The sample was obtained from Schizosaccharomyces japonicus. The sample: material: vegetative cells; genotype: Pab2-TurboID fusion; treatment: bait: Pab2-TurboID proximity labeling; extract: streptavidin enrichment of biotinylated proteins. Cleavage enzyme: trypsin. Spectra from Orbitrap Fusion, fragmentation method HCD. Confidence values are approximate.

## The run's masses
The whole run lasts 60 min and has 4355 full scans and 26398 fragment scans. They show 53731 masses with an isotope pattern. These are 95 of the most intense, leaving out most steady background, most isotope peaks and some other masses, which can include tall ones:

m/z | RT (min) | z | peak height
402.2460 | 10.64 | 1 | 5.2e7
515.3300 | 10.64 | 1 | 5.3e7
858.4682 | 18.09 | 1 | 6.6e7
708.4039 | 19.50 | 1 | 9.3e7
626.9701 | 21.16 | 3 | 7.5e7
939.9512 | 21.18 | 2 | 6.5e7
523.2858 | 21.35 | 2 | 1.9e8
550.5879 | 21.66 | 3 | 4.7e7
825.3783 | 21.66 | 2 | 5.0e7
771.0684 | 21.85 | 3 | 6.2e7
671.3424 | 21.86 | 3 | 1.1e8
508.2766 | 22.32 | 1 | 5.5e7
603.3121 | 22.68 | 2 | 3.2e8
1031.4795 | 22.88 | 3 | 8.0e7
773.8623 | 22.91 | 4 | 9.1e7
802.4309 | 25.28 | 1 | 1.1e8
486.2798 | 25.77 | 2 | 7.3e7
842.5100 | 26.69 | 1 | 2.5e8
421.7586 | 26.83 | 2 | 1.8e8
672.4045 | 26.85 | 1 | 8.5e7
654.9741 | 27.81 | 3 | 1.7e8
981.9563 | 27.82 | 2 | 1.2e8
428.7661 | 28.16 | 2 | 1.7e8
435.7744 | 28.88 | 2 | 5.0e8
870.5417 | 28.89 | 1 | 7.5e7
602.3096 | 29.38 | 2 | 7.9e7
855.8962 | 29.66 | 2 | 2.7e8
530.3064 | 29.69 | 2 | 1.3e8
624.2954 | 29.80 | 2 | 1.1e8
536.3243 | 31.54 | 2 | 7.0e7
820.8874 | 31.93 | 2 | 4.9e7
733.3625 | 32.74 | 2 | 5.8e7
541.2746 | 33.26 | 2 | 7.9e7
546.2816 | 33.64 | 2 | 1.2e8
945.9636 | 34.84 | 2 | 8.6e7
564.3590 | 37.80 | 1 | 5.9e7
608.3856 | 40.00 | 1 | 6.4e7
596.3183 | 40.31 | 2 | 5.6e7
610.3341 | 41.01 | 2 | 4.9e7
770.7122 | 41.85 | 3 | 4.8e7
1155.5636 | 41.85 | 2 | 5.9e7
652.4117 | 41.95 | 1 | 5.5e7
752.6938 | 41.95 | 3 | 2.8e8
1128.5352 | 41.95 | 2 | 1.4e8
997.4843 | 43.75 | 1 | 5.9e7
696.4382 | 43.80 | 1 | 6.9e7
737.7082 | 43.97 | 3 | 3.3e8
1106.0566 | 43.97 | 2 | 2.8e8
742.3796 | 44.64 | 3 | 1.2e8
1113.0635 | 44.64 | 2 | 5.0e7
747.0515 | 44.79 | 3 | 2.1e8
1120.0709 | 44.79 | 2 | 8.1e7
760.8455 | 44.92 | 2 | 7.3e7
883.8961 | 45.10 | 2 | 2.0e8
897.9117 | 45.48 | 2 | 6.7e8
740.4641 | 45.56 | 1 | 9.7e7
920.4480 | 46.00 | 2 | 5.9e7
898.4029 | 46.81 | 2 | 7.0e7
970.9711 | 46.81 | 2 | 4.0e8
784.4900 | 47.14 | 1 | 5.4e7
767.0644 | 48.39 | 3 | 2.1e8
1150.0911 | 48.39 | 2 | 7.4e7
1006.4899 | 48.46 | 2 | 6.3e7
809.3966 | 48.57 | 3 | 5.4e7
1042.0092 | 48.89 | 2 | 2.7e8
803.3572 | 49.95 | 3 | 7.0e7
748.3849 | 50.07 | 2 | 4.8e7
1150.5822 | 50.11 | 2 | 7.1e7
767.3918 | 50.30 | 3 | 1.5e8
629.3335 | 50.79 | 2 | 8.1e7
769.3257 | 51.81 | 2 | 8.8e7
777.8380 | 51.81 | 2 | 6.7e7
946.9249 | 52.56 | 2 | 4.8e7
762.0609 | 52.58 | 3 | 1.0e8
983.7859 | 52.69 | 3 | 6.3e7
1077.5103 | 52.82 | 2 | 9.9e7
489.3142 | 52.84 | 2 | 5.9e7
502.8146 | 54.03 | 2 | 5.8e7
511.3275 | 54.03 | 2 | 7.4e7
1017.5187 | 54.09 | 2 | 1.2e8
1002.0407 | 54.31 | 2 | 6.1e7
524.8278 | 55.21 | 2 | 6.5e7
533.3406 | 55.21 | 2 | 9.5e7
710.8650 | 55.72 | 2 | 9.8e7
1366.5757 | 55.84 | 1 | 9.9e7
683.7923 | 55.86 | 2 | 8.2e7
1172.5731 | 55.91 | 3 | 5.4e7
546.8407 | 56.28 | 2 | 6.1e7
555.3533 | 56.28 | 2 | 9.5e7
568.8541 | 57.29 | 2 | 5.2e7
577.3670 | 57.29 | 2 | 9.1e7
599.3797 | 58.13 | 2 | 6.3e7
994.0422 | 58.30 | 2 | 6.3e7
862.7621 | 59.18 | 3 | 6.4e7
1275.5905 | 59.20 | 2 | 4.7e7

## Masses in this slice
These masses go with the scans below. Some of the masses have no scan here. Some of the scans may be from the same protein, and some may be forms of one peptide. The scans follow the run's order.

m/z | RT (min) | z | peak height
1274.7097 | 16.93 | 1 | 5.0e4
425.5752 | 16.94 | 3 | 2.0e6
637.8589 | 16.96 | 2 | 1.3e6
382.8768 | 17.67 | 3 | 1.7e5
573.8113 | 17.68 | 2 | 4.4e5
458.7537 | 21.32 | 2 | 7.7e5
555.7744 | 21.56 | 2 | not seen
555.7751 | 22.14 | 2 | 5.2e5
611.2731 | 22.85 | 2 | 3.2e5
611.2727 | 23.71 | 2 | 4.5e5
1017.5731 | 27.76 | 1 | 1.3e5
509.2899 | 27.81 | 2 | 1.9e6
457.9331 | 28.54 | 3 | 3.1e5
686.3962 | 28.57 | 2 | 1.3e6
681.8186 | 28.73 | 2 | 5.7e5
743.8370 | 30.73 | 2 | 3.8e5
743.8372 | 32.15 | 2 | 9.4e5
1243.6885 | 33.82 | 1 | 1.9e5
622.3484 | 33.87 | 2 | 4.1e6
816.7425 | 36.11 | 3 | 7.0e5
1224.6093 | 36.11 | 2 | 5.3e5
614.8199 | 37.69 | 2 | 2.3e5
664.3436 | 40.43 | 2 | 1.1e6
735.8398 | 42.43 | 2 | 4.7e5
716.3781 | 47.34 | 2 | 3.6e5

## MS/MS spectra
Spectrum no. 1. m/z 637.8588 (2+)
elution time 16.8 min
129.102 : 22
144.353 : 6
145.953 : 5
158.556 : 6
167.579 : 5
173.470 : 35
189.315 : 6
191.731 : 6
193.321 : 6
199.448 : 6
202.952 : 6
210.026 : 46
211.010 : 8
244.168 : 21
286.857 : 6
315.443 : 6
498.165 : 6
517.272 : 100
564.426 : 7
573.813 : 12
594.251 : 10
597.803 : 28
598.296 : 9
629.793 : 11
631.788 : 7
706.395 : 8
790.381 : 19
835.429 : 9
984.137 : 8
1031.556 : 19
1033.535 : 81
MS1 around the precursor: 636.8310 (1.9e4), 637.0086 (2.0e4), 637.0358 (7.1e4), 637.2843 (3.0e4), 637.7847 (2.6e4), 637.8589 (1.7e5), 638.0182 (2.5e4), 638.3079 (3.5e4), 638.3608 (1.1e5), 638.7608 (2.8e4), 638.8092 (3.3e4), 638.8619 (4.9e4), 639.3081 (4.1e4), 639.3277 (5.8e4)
Putative IDs:
1. KIPTEHEPVPK	0.99
Annotated peaks:
y2+: 244.168
y9+: 1033.535
y9++: 517.272
y10++: 573.813
b6+: 706.395
b7+: 835.429
b9+: 1031.556
y1-H2O+: 129.102
internal-PTEHE: 594.251

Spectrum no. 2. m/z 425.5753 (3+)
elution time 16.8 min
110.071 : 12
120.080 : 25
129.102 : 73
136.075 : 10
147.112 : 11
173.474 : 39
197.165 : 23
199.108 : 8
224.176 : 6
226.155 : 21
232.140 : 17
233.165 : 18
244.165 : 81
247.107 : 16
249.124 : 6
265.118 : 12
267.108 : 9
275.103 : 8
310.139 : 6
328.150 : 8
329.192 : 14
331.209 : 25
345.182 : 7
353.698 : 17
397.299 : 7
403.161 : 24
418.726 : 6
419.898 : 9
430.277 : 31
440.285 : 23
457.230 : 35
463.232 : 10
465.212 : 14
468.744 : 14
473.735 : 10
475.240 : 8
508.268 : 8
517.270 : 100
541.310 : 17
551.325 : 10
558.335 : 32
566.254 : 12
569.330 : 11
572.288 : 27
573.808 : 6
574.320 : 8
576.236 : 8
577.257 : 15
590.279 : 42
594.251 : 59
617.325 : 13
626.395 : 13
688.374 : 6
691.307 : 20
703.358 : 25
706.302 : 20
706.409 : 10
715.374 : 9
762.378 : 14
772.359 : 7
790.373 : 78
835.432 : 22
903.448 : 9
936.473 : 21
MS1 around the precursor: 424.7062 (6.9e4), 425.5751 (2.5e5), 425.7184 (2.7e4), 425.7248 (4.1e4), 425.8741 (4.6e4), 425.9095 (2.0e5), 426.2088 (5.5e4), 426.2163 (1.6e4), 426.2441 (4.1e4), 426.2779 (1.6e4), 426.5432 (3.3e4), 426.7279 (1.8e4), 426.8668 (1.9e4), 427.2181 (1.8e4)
Same neutral mass as scan 1, at another charge and at about the same time. The peaks in common include scan 1's b7+, y2+, y9++ and y10++.
Putative IDs:
1. KIPTEHEPVPK	0.99
Annotated peaks:
y1+: 147.112
y2+: 244.165
y8+: 936.473
y8++: 468.744
y9++: 517.270
y10++: 573.808
b4+: 440.285
b5+: 569.330
b6++: 353.698
b7+: 835.432
y1-H2O+: 129.102
y2-H2O+: 226.155
y9-H2O++: 508.268
b2-H2O+: 224.176
b5-H2O+: 551.325
b6-H2O+: 688.374
b6-NH3++: 345.182
precursor-NH3+++: 419.898
internal-PTE-H2O: 310.139
internal-PTE: 328.150
internal-HEPV: 463.232
internal-PTEH: 465.212
internal-PTEHE: 594.251
internal-PTEHEP: 691.307
immonium H: 110.071

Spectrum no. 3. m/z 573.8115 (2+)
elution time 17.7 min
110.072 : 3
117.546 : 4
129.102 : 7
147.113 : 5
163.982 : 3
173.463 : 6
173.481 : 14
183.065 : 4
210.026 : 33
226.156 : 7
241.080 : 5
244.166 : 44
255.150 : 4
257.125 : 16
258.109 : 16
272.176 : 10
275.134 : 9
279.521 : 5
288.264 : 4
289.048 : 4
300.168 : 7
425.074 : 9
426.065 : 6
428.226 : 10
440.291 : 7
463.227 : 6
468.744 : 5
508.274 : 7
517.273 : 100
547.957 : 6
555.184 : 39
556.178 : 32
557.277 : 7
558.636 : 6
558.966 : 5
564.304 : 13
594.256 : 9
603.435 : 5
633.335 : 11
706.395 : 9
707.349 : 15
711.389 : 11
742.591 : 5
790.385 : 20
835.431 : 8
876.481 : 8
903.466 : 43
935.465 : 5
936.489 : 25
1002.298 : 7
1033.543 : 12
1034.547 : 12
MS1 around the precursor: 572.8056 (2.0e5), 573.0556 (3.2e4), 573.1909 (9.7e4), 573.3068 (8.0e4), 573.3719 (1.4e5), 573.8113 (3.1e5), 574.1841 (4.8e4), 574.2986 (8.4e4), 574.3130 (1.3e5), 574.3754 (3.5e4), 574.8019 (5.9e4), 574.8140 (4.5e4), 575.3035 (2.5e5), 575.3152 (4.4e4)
Compared with scan 1, the neutral mass is about 128.09 Da lighter. Shared peaks include scan 1's y2+, y9+ and y9++. Moved by the same mass: scan 1's b7+ to 707.349 (b6+ here), b9+ to 903.466 (b8+ here).
Putative IDs:
1. IPTEHEPVPK	0.99
Annotated peaks:
y1+: 147.113
y2+: 244.166
y4+: 440.291
y6+: 706.395
y7+: 835.431
y8+: 936.489
y8++: 468.744
y9+: 1033.543
y9++: 517.273
b6+: 707.349
b8+: 903.466
y1-H2O+: 129.102
y2-H2O+: 226.156
y9-H2O++: 508.274
internal-PTEHE: 594.256
immonium H: 110.072
y9+ 13C: 1034.547

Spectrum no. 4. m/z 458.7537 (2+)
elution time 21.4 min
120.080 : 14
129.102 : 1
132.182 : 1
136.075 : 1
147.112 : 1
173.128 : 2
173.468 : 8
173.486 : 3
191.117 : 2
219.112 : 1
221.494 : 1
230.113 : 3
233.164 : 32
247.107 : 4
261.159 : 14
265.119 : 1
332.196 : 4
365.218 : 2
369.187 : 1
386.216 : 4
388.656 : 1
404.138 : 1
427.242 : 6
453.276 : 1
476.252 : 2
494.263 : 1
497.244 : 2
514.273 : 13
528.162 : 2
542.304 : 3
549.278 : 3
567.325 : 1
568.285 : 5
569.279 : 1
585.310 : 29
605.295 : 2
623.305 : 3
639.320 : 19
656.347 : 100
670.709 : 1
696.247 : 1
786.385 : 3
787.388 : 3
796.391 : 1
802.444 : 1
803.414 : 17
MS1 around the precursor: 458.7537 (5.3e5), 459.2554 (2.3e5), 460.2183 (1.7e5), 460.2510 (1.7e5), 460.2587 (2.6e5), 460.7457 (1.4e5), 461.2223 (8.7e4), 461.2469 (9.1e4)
Putative IDs:
1. LFAAQRPN	0.99
Annotated peaks:
y2+: 230.113
y3+: 386.216
y4+: 514.273
y5+: 585.310
y6+: 656.347
y7+: 803.414
b2+: 261.159
b3+: 332.196
y3-NH3+: 369.187
y4-NH3+: 497.244
y5-NH3+: 568.285
y6-NH3+: 639.320
y7-NH3+: 786.385
a2+: 233.164
internal-FA-CO: 191.117
internal-FA: 219.112
internal-AAQR: 427.242
immonium F: 120.080

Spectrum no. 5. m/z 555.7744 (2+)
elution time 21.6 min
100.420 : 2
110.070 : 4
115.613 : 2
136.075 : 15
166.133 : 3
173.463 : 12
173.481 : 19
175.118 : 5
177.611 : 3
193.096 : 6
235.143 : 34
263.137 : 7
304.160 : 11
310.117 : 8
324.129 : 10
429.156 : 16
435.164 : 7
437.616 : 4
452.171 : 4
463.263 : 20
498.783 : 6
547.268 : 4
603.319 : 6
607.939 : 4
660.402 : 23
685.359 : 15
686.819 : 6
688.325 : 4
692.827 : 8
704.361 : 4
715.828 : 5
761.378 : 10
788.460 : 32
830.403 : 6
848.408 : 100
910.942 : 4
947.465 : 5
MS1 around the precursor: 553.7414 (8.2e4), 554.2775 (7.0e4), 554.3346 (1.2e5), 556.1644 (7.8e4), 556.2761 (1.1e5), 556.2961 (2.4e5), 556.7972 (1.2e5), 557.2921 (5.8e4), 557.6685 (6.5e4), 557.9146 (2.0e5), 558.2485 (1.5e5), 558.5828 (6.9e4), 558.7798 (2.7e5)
Putative IDs:
1. YVSGTALDER	0.99
Annotated peaks:
y1+: 175.118
y2+: 304.160
y5+: 603.319
y6+: 704.361
y7+: 761.378
y8+: 848.408
y9+: 947.465
b2+: 263.137
y8-H2O+: 830.403
a2+: 235.143
precursor-NH3++: 547.268
immonium Y: 136.075

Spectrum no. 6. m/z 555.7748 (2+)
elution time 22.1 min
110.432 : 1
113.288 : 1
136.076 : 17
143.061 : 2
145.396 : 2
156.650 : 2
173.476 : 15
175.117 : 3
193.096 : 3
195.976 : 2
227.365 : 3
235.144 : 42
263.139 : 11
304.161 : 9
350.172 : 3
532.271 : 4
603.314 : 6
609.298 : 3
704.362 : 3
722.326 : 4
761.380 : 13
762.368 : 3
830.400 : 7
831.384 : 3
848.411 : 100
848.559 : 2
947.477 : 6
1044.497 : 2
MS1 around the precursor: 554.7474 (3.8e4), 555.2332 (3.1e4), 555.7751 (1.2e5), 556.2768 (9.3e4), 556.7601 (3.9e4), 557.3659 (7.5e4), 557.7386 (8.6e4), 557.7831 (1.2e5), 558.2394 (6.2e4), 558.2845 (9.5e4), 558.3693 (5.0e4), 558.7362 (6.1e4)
The same precursor as scan 5. Shared peaks include scan 5's b2+, y1+, y2+, y5+, y6+, y7+, y8+ and y9+.
Putative IDs:
1. YVSGTALDER	0.99
Annotated peaks:
y1+: 175.117
y2+: 304.161
y4+: 532.271
y5+: 603.314
y6+: 704.362
y7+: 761.380
y8+: 848.411
y9+: 947.477
b2+: 263.139
b3+: 350.172
y8-H2O+: 830.400
y8-NH3+: 831.384
a2+: 235.144
immonium Y: 136.076

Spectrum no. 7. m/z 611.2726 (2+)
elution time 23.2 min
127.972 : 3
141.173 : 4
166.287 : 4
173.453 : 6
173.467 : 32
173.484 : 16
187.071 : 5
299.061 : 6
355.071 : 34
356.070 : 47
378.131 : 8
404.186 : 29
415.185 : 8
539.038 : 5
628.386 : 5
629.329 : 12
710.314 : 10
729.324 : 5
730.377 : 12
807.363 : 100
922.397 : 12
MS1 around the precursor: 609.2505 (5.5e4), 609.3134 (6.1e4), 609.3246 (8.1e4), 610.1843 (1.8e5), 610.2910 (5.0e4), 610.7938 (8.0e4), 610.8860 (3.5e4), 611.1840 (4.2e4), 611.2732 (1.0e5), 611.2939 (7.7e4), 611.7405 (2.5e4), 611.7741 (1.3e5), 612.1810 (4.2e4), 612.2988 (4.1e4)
Putative IDs:
1. ADLDPGYEEGR	0.90
Annotated peaks:
y6+: 710.314
y7+: 807.363
y7++: 404.186
y8+: 922.397
b2+: 187.071
b4+: 415.185

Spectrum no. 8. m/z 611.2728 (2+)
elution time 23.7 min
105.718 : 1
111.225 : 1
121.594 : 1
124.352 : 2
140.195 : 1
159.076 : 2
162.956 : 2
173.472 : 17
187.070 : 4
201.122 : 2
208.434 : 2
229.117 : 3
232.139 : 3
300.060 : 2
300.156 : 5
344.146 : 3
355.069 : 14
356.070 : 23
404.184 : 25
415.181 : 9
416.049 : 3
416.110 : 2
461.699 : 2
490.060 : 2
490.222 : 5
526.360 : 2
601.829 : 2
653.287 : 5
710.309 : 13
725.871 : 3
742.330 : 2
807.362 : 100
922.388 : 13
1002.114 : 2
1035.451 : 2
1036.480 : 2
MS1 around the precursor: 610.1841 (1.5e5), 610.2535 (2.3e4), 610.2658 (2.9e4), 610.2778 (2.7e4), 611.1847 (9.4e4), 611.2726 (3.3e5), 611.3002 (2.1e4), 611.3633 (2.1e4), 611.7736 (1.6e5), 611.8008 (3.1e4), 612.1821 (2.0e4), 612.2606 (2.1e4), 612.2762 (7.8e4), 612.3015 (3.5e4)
The same precursor as scan 7. The peaks in common include scan 7's b2+, b4+, y6+, y7+, y7++ and y8+.
Putative IDs:
1. ADLDPGYEEGR	0.99
Annotated peaks:
y2+: 232.139
y4+: 490.222
y5+: 653.287
y6+: 710.309
y7+: 807.362
y7++: 404.184
y8+: 922.388
y8++: 461.699
b2+: 187.070
b3+: 300.156
b4+: 415.181
a2+: 159.076
internal-DL-CO: 201.122
internal-DL: 229.117
internal-DLD: 344.146

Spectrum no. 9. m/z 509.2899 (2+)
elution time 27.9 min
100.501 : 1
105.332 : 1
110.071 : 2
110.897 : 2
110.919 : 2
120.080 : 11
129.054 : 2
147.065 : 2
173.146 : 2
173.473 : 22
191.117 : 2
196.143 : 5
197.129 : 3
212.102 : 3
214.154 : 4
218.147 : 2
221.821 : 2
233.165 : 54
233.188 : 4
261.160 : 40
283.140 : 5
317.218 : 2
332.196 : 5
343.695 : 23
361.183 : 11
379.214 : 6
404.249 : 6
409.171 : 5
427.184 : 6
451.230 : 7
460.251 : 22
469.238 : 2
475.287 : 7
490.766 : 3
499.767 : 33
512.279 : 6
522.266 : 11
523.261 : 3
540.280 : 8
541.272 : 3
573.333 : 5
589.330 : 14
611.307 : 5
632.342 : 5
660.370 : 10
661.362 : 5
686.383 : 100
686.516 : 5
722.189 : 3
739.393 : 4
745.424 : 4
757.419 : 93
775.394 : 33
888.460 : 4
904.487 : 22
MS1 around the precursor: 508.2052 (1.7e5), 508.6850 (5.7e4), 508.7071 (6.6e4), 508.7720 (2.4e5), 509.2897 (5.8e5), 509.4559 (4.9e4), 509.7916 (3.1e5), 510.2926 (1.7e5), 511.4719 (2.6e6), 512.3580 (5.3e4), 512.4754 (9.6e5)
Putative IDs:
1. LFAPNASVAK	0.99
Annotated peaks:
y2+: 218.147
y3+: 317.218
y4+: 404.249
y5+: 475.287
y6+: 589.330
y7+: 686.383
y7++: 343.695
y8+: 757.419
y8++: 379.214
y9+: 904.487
b2+: 261.160
b3+: 332.196
a2+: 233.165
internal-PN: 212.102
internal-APN: 283.140
internal-PNASV: 469.238
internal-PNASVA: 540.280
immonium F: 120.080

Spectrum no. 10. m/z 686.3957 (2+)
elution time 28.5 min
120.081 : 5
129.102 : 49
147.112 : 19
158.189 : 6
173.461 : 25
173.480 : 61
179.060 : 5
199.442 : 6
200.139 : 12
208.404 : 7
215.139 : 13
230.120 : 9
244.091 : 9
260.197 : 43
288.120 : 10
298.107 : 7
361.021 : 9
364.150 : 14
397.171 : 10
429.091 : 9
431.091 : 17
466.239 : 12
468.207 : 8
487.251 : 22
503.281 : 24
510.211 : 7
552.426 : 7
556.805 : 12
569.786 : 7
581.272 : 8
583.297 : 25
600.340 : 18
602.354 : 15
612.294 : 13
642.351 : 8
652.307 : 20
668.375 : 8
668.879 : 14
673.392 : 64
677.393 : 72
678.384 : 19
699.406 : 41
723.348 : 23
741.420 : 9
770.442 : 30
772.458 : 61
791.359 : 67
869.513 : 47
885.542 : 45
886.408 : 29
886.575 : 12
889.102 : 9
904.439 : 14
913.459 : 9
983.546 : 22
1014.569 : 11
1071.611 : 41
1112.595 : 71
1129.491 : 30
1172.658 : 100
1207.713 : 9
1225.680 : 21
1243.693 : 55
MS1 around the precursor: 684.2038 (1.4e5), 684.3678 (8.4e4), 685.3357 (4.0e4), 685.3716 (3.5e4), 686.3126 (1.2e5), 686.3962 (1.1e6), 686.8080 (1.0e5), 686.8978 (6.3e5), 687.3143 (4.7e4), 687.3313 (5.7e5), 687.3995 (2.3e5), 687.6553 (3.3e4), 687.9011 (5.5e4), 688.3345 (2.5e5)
Putative IDs:
1. KATGEIVAVNEIK	0.99
Annotated peaks:
y1+: 147.112
y2+: 260.197
y4+: 503.281
y5+: 602.354
y6+: 673.392
y7+: 772.458
y8+: 885.542
y10+: 1071.611
y11+: 1172.658
y12+: 1243.693
b2+: 200.139
b5+: 487.251
b6+: 600.340
b7+: 699.406
b8+: 770.442
b9+: 869.513
b10+: 983.546
b11+: 1112.595
b11++: 556.805
b12+: 1225.680
y1-H2O+: 129.102
precursor-H2O++: 677.393
internal-NE: 244.091
internal-TGE: 288.120

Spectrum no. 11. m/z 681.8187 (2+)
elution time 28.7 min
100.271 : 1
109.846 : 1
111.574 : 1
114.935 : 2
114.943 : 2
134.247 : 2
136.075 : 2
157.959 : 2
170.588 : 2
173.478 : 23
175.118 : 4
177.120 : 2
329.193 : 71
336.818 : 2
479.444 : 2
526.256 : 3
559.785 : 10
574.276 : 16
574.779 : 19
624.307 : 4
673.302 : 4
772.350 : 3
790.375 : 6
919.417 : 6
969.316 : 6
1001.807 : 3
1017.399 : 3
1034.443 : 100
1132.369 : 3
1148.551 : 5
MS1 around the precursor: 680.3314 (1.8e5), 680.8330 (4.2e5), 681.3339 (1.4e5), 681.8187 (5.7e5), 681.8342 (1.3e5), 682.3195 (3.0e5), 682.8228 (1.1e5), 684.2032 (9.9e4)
Putative IDs:
1. DEIREEFDPGR	0.99
Annotated peaks:
y1+: 175.118
y3+: 329.193
y9++: 559.785
y10++: 624.307
b6+: 772.350
b7+: 919.417
b8+: 1034.443
precursor-NH3++: 673.302

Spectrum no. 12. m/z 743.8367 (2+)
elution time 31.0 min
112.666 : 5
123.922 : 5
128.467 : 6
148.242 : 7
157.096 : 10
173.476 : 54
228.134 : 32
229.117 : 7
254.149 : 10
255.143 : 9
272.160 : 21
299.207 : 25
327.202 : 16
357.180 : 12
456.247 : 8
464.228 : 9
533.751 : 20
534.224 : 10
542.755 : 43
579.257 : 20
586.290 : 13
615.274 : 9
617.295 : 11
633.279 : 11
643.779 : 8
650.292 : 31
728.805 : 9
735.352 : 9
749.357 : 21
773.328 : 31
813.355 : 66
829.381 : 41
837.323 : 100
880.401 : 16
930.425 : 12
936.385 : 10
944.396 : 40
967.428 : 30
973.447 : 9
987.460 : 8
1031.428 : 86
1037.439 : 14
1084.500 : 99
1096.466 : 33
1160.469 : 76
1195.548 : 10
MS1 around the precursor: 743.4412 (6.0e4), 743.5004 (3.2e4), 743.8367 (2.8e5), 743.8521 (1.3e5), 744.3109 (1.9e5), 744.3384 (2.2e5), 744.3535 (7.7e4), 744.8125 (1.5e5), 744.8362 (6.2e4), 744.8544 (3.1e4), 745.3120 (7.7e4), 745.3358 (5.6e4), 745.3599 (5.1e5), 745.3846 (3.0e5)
Putative IDs:
1. VGAVESMYADM(ox)AAR	0.99
Annotated peaks:
y4+: 464.228
y5+: 579.257
y6+: 650.292
y7+: 813.355
y8+: 944.396
y9+: 1031.428
y10+: 1160.469
b2+: 157.096
b3+: 228.134
b4+: 327.202
b5+: 456.247
y6-CH4SO+: 586.290
y7-CH4SO+: 749.357
y8-CH4SO+: 880.401
y9-CH4SO+: 967.428
y10-CH4SO+: 1096.466
y11-CH4SO+: 1195.548
a4+: 299.207

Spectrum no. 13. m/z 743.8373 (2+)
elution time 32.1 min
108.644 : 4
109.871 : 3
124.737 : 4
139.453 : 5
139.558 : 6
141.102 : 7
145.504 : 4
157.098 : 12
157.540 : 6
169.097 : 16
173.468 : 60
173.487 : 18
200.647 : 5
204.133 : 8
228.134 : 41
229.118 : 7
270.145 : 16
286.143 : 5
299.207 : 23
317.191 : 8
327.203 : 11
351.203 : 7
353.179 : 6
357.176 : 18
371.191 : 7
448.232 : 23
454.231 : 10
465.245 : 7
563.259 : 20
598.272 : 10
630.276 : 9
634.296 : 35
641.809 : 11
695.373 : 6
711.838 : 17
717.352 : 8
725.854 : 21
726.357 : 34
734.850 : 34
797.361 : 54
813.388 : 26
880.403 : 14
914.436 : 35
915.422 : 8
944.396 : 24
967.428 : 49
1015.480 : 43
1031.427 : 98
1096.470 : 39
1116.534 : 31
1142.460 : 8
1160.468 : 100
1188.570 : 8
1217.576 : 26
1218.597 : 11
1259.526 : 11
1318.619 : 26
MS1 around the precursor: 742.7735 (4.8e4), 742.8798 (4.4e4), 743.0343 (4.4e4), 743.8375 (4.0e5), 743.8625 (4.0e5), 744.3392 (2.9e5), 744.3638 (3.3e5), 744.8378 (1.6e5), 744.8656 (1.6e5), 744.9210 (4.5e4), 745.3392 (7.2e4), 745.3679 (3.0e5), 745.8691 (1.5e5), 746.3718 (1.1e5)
The same precursor as scan 12. A modification may sit on another residue here, which would move the fragments between the two sites. Recurring here: that scan's b2+, b3+, b4+, y8+, y9+ and y10+.
Putative IDs:
1. VGAVESM(ox)YADMAAR	0.99
Annotated peaks:
y3+: 317.191
y4+: 448.232
y5+: 563.259
y6+: 634.296
y7+: 797.361
y8+: 944.396
y9+: 1031.427
y10+: 1160.468
y11+: 1259.526
y11++: 630.276
b2+: 157.098
b3+: 228.134
b4+: 327.203
y9-CH4SO+: 967.428
y10-CH4SO+: 1096.470
y10-H2O+: 1142.460
y11-CH4SO++: 598.272
a4+: 299.207
precursor-CH4SO++: 711.838
internal-GAVE: 357.176

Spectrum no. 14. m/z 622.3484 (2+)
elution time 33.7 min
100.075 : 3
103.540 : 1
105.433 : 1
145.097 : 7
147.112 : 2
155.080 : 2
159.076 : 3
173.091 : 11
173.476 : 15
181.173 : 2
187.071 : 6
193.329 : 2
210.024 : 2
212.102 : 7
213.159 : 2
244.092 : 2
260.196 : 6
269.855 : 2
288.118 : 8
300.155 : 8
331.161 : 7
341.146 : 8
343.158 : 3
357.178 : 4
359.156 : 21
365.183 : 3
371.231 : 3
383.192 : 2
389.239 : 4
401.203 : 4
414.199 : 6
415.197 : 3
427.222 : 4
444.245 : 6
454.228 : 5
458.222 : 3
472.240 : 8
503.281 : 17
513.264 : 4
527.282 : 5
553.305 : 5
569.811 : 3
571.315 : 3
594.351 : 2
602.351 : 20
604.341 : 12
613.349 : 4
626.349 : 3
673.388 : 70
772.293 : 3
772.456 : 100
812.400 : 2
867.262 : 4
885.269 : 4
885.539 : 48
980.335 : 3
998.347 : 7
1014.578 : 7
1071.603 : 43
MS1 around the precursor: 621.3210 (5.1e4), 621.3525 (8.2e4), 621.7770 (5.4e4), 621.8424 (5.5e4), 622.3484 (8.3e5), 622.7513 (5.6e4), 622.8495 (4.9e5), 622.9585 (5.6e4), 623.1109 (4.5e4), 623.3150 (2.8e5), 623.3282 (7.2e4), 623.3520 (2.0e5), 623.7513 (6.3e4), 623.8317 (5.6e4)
Relative to scan 10, the neutral mass is about 128.09 Da lighter. Recurring here: scan 10's y1+, y2+, y4+, y5+, y6+, y7+, y8+ and y10+. Moved by the same mass: that scan's b5+ to 359.156 (b4+ here), b6+ to 472.240 (b5+ here).
Putative IDs:
1. ATGEIVAVNEIK	0.99
Annotated peaks:
y1+: 147.112
y2+: 260.196
y3+: 389.239
y4+: 503.281
y5+: 602.351
y6+: 673.388
y7+: 772.456
y8+: 885.539
y9+: 1014.578
y10+: 1071.603
b2+: 173.091
b4+: 359.156
b5+: 472.240
y3-H2O+: 371.231
b2-H2O+: 155.080
b3-H2O+: 212.102
b4-H2O+: 341.146
b5-H2O+: 454.228
a2+: 145.097
a4+: 331.161
a5+: 444.245
internal-TG: 159.076
internal-GE: 187.071
internal-IV: 213.159
internal-NE: 244.092
internal-TGE: 288.118
internal-GEI: 300.155
internal-VNE: 343.158
internal-NEI: 357.178
internal-TGEI: 401.203
internal-AVNE: 414.199

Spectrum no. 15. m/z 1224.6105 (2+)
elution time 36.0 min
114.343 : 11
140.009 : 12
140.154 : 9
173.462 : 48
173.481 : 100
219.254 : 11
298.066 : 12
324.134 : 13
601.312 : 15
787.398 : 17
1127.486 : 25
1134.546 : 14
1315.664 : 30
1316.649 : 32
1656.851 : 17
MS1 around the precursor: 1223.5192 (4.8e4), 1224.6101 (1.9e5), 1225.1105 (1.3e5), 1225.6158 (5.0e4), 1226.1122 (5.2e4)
Putative IDs:
1. SLANYTGVQQAPSGSSLSVQSNPR	0.60
Annotated peaks:
y5+: 601.312
y7+: 787.398
y13+: 1315.664

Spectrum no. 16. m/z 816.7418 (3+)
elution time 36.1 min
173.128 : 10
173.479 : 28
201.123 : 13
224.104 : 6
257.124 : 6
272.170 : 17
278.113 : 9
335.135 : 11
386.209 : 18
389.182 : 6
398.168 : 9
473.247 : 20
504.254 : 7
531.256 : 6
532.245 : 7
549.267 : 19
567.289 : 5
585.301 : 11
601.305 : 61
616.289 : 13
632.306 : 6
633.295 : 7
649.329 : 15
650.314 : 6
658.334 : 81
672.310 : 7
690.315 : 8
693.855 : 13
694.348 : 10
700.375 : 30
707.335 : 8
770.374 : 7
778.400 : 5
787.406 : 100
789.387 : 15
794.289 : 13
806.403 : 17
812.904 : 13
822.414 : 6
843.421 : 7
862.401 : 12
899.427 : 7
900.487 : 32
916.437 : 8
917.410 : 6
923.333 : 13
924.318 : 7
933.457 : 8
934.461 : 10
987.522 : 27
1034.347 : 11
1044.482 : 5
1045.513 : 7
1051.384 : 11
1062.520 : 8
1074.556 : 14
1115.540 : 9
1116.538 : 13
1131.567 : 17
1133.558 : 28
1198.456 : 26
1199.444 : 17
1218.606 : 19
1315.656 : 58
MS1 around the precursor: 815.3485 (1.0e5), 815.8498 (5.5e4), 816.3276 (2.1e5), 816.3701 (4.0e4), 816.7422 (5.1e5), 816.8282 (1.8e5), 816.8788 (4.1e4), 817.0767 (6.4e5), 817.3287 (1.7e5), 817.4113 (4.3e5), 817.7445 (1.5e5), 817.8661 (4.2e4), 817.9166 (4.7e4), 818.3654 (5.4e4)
Putative IDs:
1. SLANYTGVQQAPSGSSLSVQSNPR	0.99
Annotated peaks:
y2+: 272.170
y4+: 473.247
y5+: 601.305
y6+: 700.375
y7+: 787.406
y8+: 900.487
y9+: 987.522
y10+: 1074.556
y11+: 1131.567
y12+: 1218.606
y13+: 1315.656
y13++: 658.334
y14++: 693.855
b2+: 201.123
b5+: 549.267
b6+: 650.314
b7+: 707.335
b8+: 806.403
b9+: 934.461
b10+: 1062.520
b11+: 1133.558
y7-NH3+: 770.374
y13-H2O++: 649.329
y16-H2O++: 812.904
b5-H2O+: 531.256
b5-NH3+: 532.245
b6-H2O+: 632.306
b7-NH3+: 690.315
b11-H2O+: 1115.540
b11-NH3+: 1116.538
a2+: 173.128
internal-QQ: 257.124
internal-NY: 278.113

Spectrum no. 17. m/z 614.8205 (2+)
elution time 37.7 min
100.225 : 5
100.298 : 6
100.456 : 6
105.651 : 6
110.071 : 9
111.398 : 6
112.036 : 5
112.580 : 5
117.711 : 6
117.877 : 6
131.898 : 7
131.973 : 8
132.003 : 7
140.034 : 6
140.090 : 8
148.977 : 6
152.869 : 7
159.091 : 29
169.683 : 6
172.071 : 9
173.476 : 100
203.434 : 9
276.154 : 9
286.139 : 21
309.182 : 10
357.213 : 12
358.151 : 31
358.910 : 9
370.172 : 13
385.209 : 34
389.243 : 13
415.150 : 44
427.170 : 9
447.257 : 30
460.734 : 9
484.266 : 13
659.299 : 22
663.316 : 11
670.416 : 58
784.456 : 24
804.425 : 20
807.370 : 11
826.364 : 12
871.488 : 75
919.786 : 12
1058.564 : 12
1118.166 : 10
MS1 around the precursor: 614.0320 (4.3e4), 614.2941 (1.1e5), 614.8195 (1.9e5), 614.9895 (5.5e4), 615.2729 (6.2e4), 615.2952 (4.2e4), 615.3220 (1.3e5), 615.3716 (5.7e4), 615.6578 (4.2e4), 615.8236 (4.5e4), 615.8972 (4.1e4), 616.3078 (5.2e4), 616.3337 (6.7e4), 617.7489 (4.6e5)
Putative IDs:
1. NGWSNPAILEK	0.99
Annotated peaks:
y2+: 276.154
y3+: 389.243
y6+: 670.416
y7+: 784.456
y8+: 871.488
b2+: 172.071
b3+: 358.151
b4-H2O+: 427.170
internal-SNPA: 370.172
immonium W: 159.091

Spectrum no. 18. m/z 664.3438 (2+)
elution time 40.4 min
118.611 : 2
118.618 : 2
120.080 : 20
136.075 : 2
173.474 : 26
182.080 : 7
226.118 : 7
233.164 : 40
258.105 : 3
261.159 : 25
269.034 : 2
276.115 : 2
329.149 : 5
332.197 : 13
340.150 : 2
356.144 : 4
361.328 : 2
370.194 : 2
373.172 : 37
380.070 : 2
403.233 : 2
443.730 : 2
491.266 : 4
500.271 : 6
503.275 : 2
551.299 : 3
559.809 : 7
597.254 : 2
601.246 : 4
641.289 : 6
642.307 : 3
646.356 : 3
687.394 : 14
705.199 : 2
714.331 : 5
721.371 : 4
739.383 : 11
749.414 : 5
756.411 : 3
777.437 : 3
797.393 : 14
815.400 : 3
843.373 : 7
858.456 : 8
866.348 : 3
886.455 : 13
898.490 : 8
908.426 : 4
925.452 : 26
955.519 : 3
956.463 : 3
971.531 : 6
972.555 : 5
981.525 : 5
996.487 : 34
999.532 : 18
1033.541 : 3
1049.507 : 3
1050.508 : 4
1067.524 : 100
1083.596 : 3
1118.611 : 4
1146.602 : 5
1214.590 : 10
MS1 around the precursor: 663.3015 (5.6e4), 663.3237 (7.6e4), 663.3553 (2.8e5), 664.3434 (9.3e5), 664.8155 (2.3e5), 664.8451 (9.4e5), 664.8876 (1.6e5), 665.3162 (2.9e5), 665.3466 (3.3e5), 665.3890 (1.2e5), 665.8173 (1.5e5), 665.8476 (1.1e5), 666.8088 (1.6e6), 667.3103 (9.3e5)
Relative to scan 4, the neutral mass is about 411.18 Da heavier. Shared peaks include scan 4's b2+ and b3+. Moved by the same mass: that scan's y2+ to 641.289 (y5+ here), y3+ to 797.393 (y6+ here), y4+ to 925.452 (y7+ here), y5+ to 996.487 (y8+ here), y6+ to 1067.524 (y9+ here).
Putative IDs:
1. LFAAQRPNTFY	0.99
Annotated peaks:
y1+: 182.080
y2+: 329.149
y5+: 641.289
y6+: 797.393
y7+: 925.452
y8+: 996.487
y9+: 1067.524
y10+: 1214.590
b2+: 261.159
b3+: 332.197
b4+: 403.233
b6+: 687.394
b8+: 898.490
b9+: 999.532
b9++: 500.271
b10+: 1146.602
y7-NH3+: 908.426
y9-H2O+: 1049.507
y9-NH3+: 1050.508
b9-H2O+: 981.525
b9-H2O++: 491.266
a2+: 233.164
a10+: 1118.611
immonium F: 120.080
immonium Y: 136.075

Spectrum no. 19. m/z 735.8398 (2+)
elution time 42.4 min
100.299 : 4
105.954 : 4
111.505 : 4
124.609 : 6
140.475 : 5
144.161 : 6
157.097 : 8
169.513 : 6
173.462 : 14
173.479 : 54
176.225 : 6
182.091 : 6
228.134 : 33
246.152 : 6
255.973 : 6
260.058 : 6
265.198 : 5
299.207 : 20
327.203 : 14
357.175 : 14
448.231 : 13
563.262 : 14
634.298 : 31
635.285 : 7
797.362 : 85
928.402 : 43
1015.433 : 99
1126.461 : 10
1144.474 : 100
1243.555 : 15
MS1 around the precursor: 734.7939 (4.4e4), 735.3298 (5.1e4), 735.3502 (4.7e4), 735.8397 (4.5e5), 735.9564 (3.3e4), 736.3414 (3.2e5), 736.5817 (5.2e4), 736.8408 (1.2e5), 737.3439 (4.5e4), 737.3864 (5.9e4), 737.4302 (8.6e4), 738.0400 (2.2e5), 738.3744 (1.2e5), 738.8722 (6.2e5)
Against scan 12, this peptide measures about 15.99 Da lighter. Shared peaks include that scan's b2+, b3+ and b4+. Moved by the same mass: that scan's y4+ to 448.231, y5+ to 563.262, y6+ to 634.298, y7+ to 797.362, y8+ to 928.402.
Putative IDs:
1. VGAVESMYADMAAR	0.99
Annotated peaks:
y4+: 448.231
y5+: 563.262
y6+: 634.298
y7+: 797.362
y8+: 928.402
y9+: 1015.433
y10+: 1144.474
y11+: 1243.555
b2+: 157.097
b3+: 228.134
b4+: 327.203
y10-H2O+: 1126.461
a4+: 299.207
internal-GAVE: 357.175

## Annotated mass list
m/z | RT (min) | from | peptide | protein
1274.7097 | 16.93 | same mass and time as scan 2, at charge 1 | KIPTEHEPVPK | rpl20Aa
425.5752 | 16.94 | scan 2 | KIPTEHEPVPK | rpl20Aa
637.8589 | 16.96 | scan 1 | KIPTEHEPVPK | rpl20Aa
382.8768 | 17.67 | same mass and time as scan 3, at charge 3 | IPTEHEPVPK | rpl20Aa
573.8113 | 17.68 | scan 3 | IPTEHEPVPK | rpl20Aa
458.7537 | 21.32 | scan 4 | LFAAQRPN | rpl20Aa
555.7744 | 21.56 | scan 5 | YVSGTALDER | cbc2
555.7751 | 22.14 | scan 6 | YVSGTALDER | cbc2
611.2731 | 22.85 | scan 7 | ADLDPGYEEGR | cbc2
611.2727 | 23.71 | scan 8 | ADLDPGYEEGR | cbc2
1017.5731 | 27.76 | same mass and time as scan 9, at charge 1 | LFAPNASVAK | rpl20Aa
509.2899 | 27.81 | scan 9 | LFAPNASVAK | rpl20Aa
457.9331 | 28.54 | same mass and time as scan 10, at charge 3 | KATGEIVAVNEIK | rpl20Aa
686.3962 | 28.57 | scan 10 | KATGEIVAVNEIK | rpl20Aa
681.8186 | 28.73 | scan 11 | DEIREEFDPGR | cbc2
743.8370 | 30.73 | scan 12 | VGAVESMYADM(ox)AAR | rpl20Aa
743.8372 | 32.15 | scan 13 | VGAVESM(ox)YADMAAR | rpl20Aa
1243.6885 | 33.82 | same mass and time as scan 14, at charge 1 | ATGEIVAVNEIK | rpl20Aa
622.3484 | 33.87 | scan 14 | ATGEIVAVNEIK | rpl20Aa
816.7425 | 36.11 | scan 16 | SLANYTGVQQAPSGSSLSVQSNPR | cbc2
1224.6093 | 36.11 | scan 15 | SLANYTGVQQAPSGSSLSVQSNPR (uncertain) | cbc2, if the peptide is right
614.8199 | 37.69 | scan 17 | NGWSNPAILEK | cbc2
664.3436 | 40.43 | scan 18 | LFAAQRPNTFY | rpl20Aa
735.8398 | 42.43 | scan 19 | VGAVESMYADMAAR | rpl20Aa
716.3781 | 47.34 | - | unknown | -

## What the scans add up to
- Scans 1, 2, 3, 4, 9, 10, 12, 13, 14, 18 and 19: 8 peptides of 60S ribosomal protein L20 (rpl20Aa, B6K219). These scans cover residues 12-22, 28-37, 52-64, 99-112 and 161-171 of its 171 residues.
- Scans 5, 6, 7, 8, 11, 16 and 17: 5 peptides of Nuclear cap-binding protein subunit 2 (cbc2, B6JXD6). These scans cover residues 17-27, 92-101, 105-115, 128-138 and 154-177 of its 181 residues. Scan 15 may belong here too.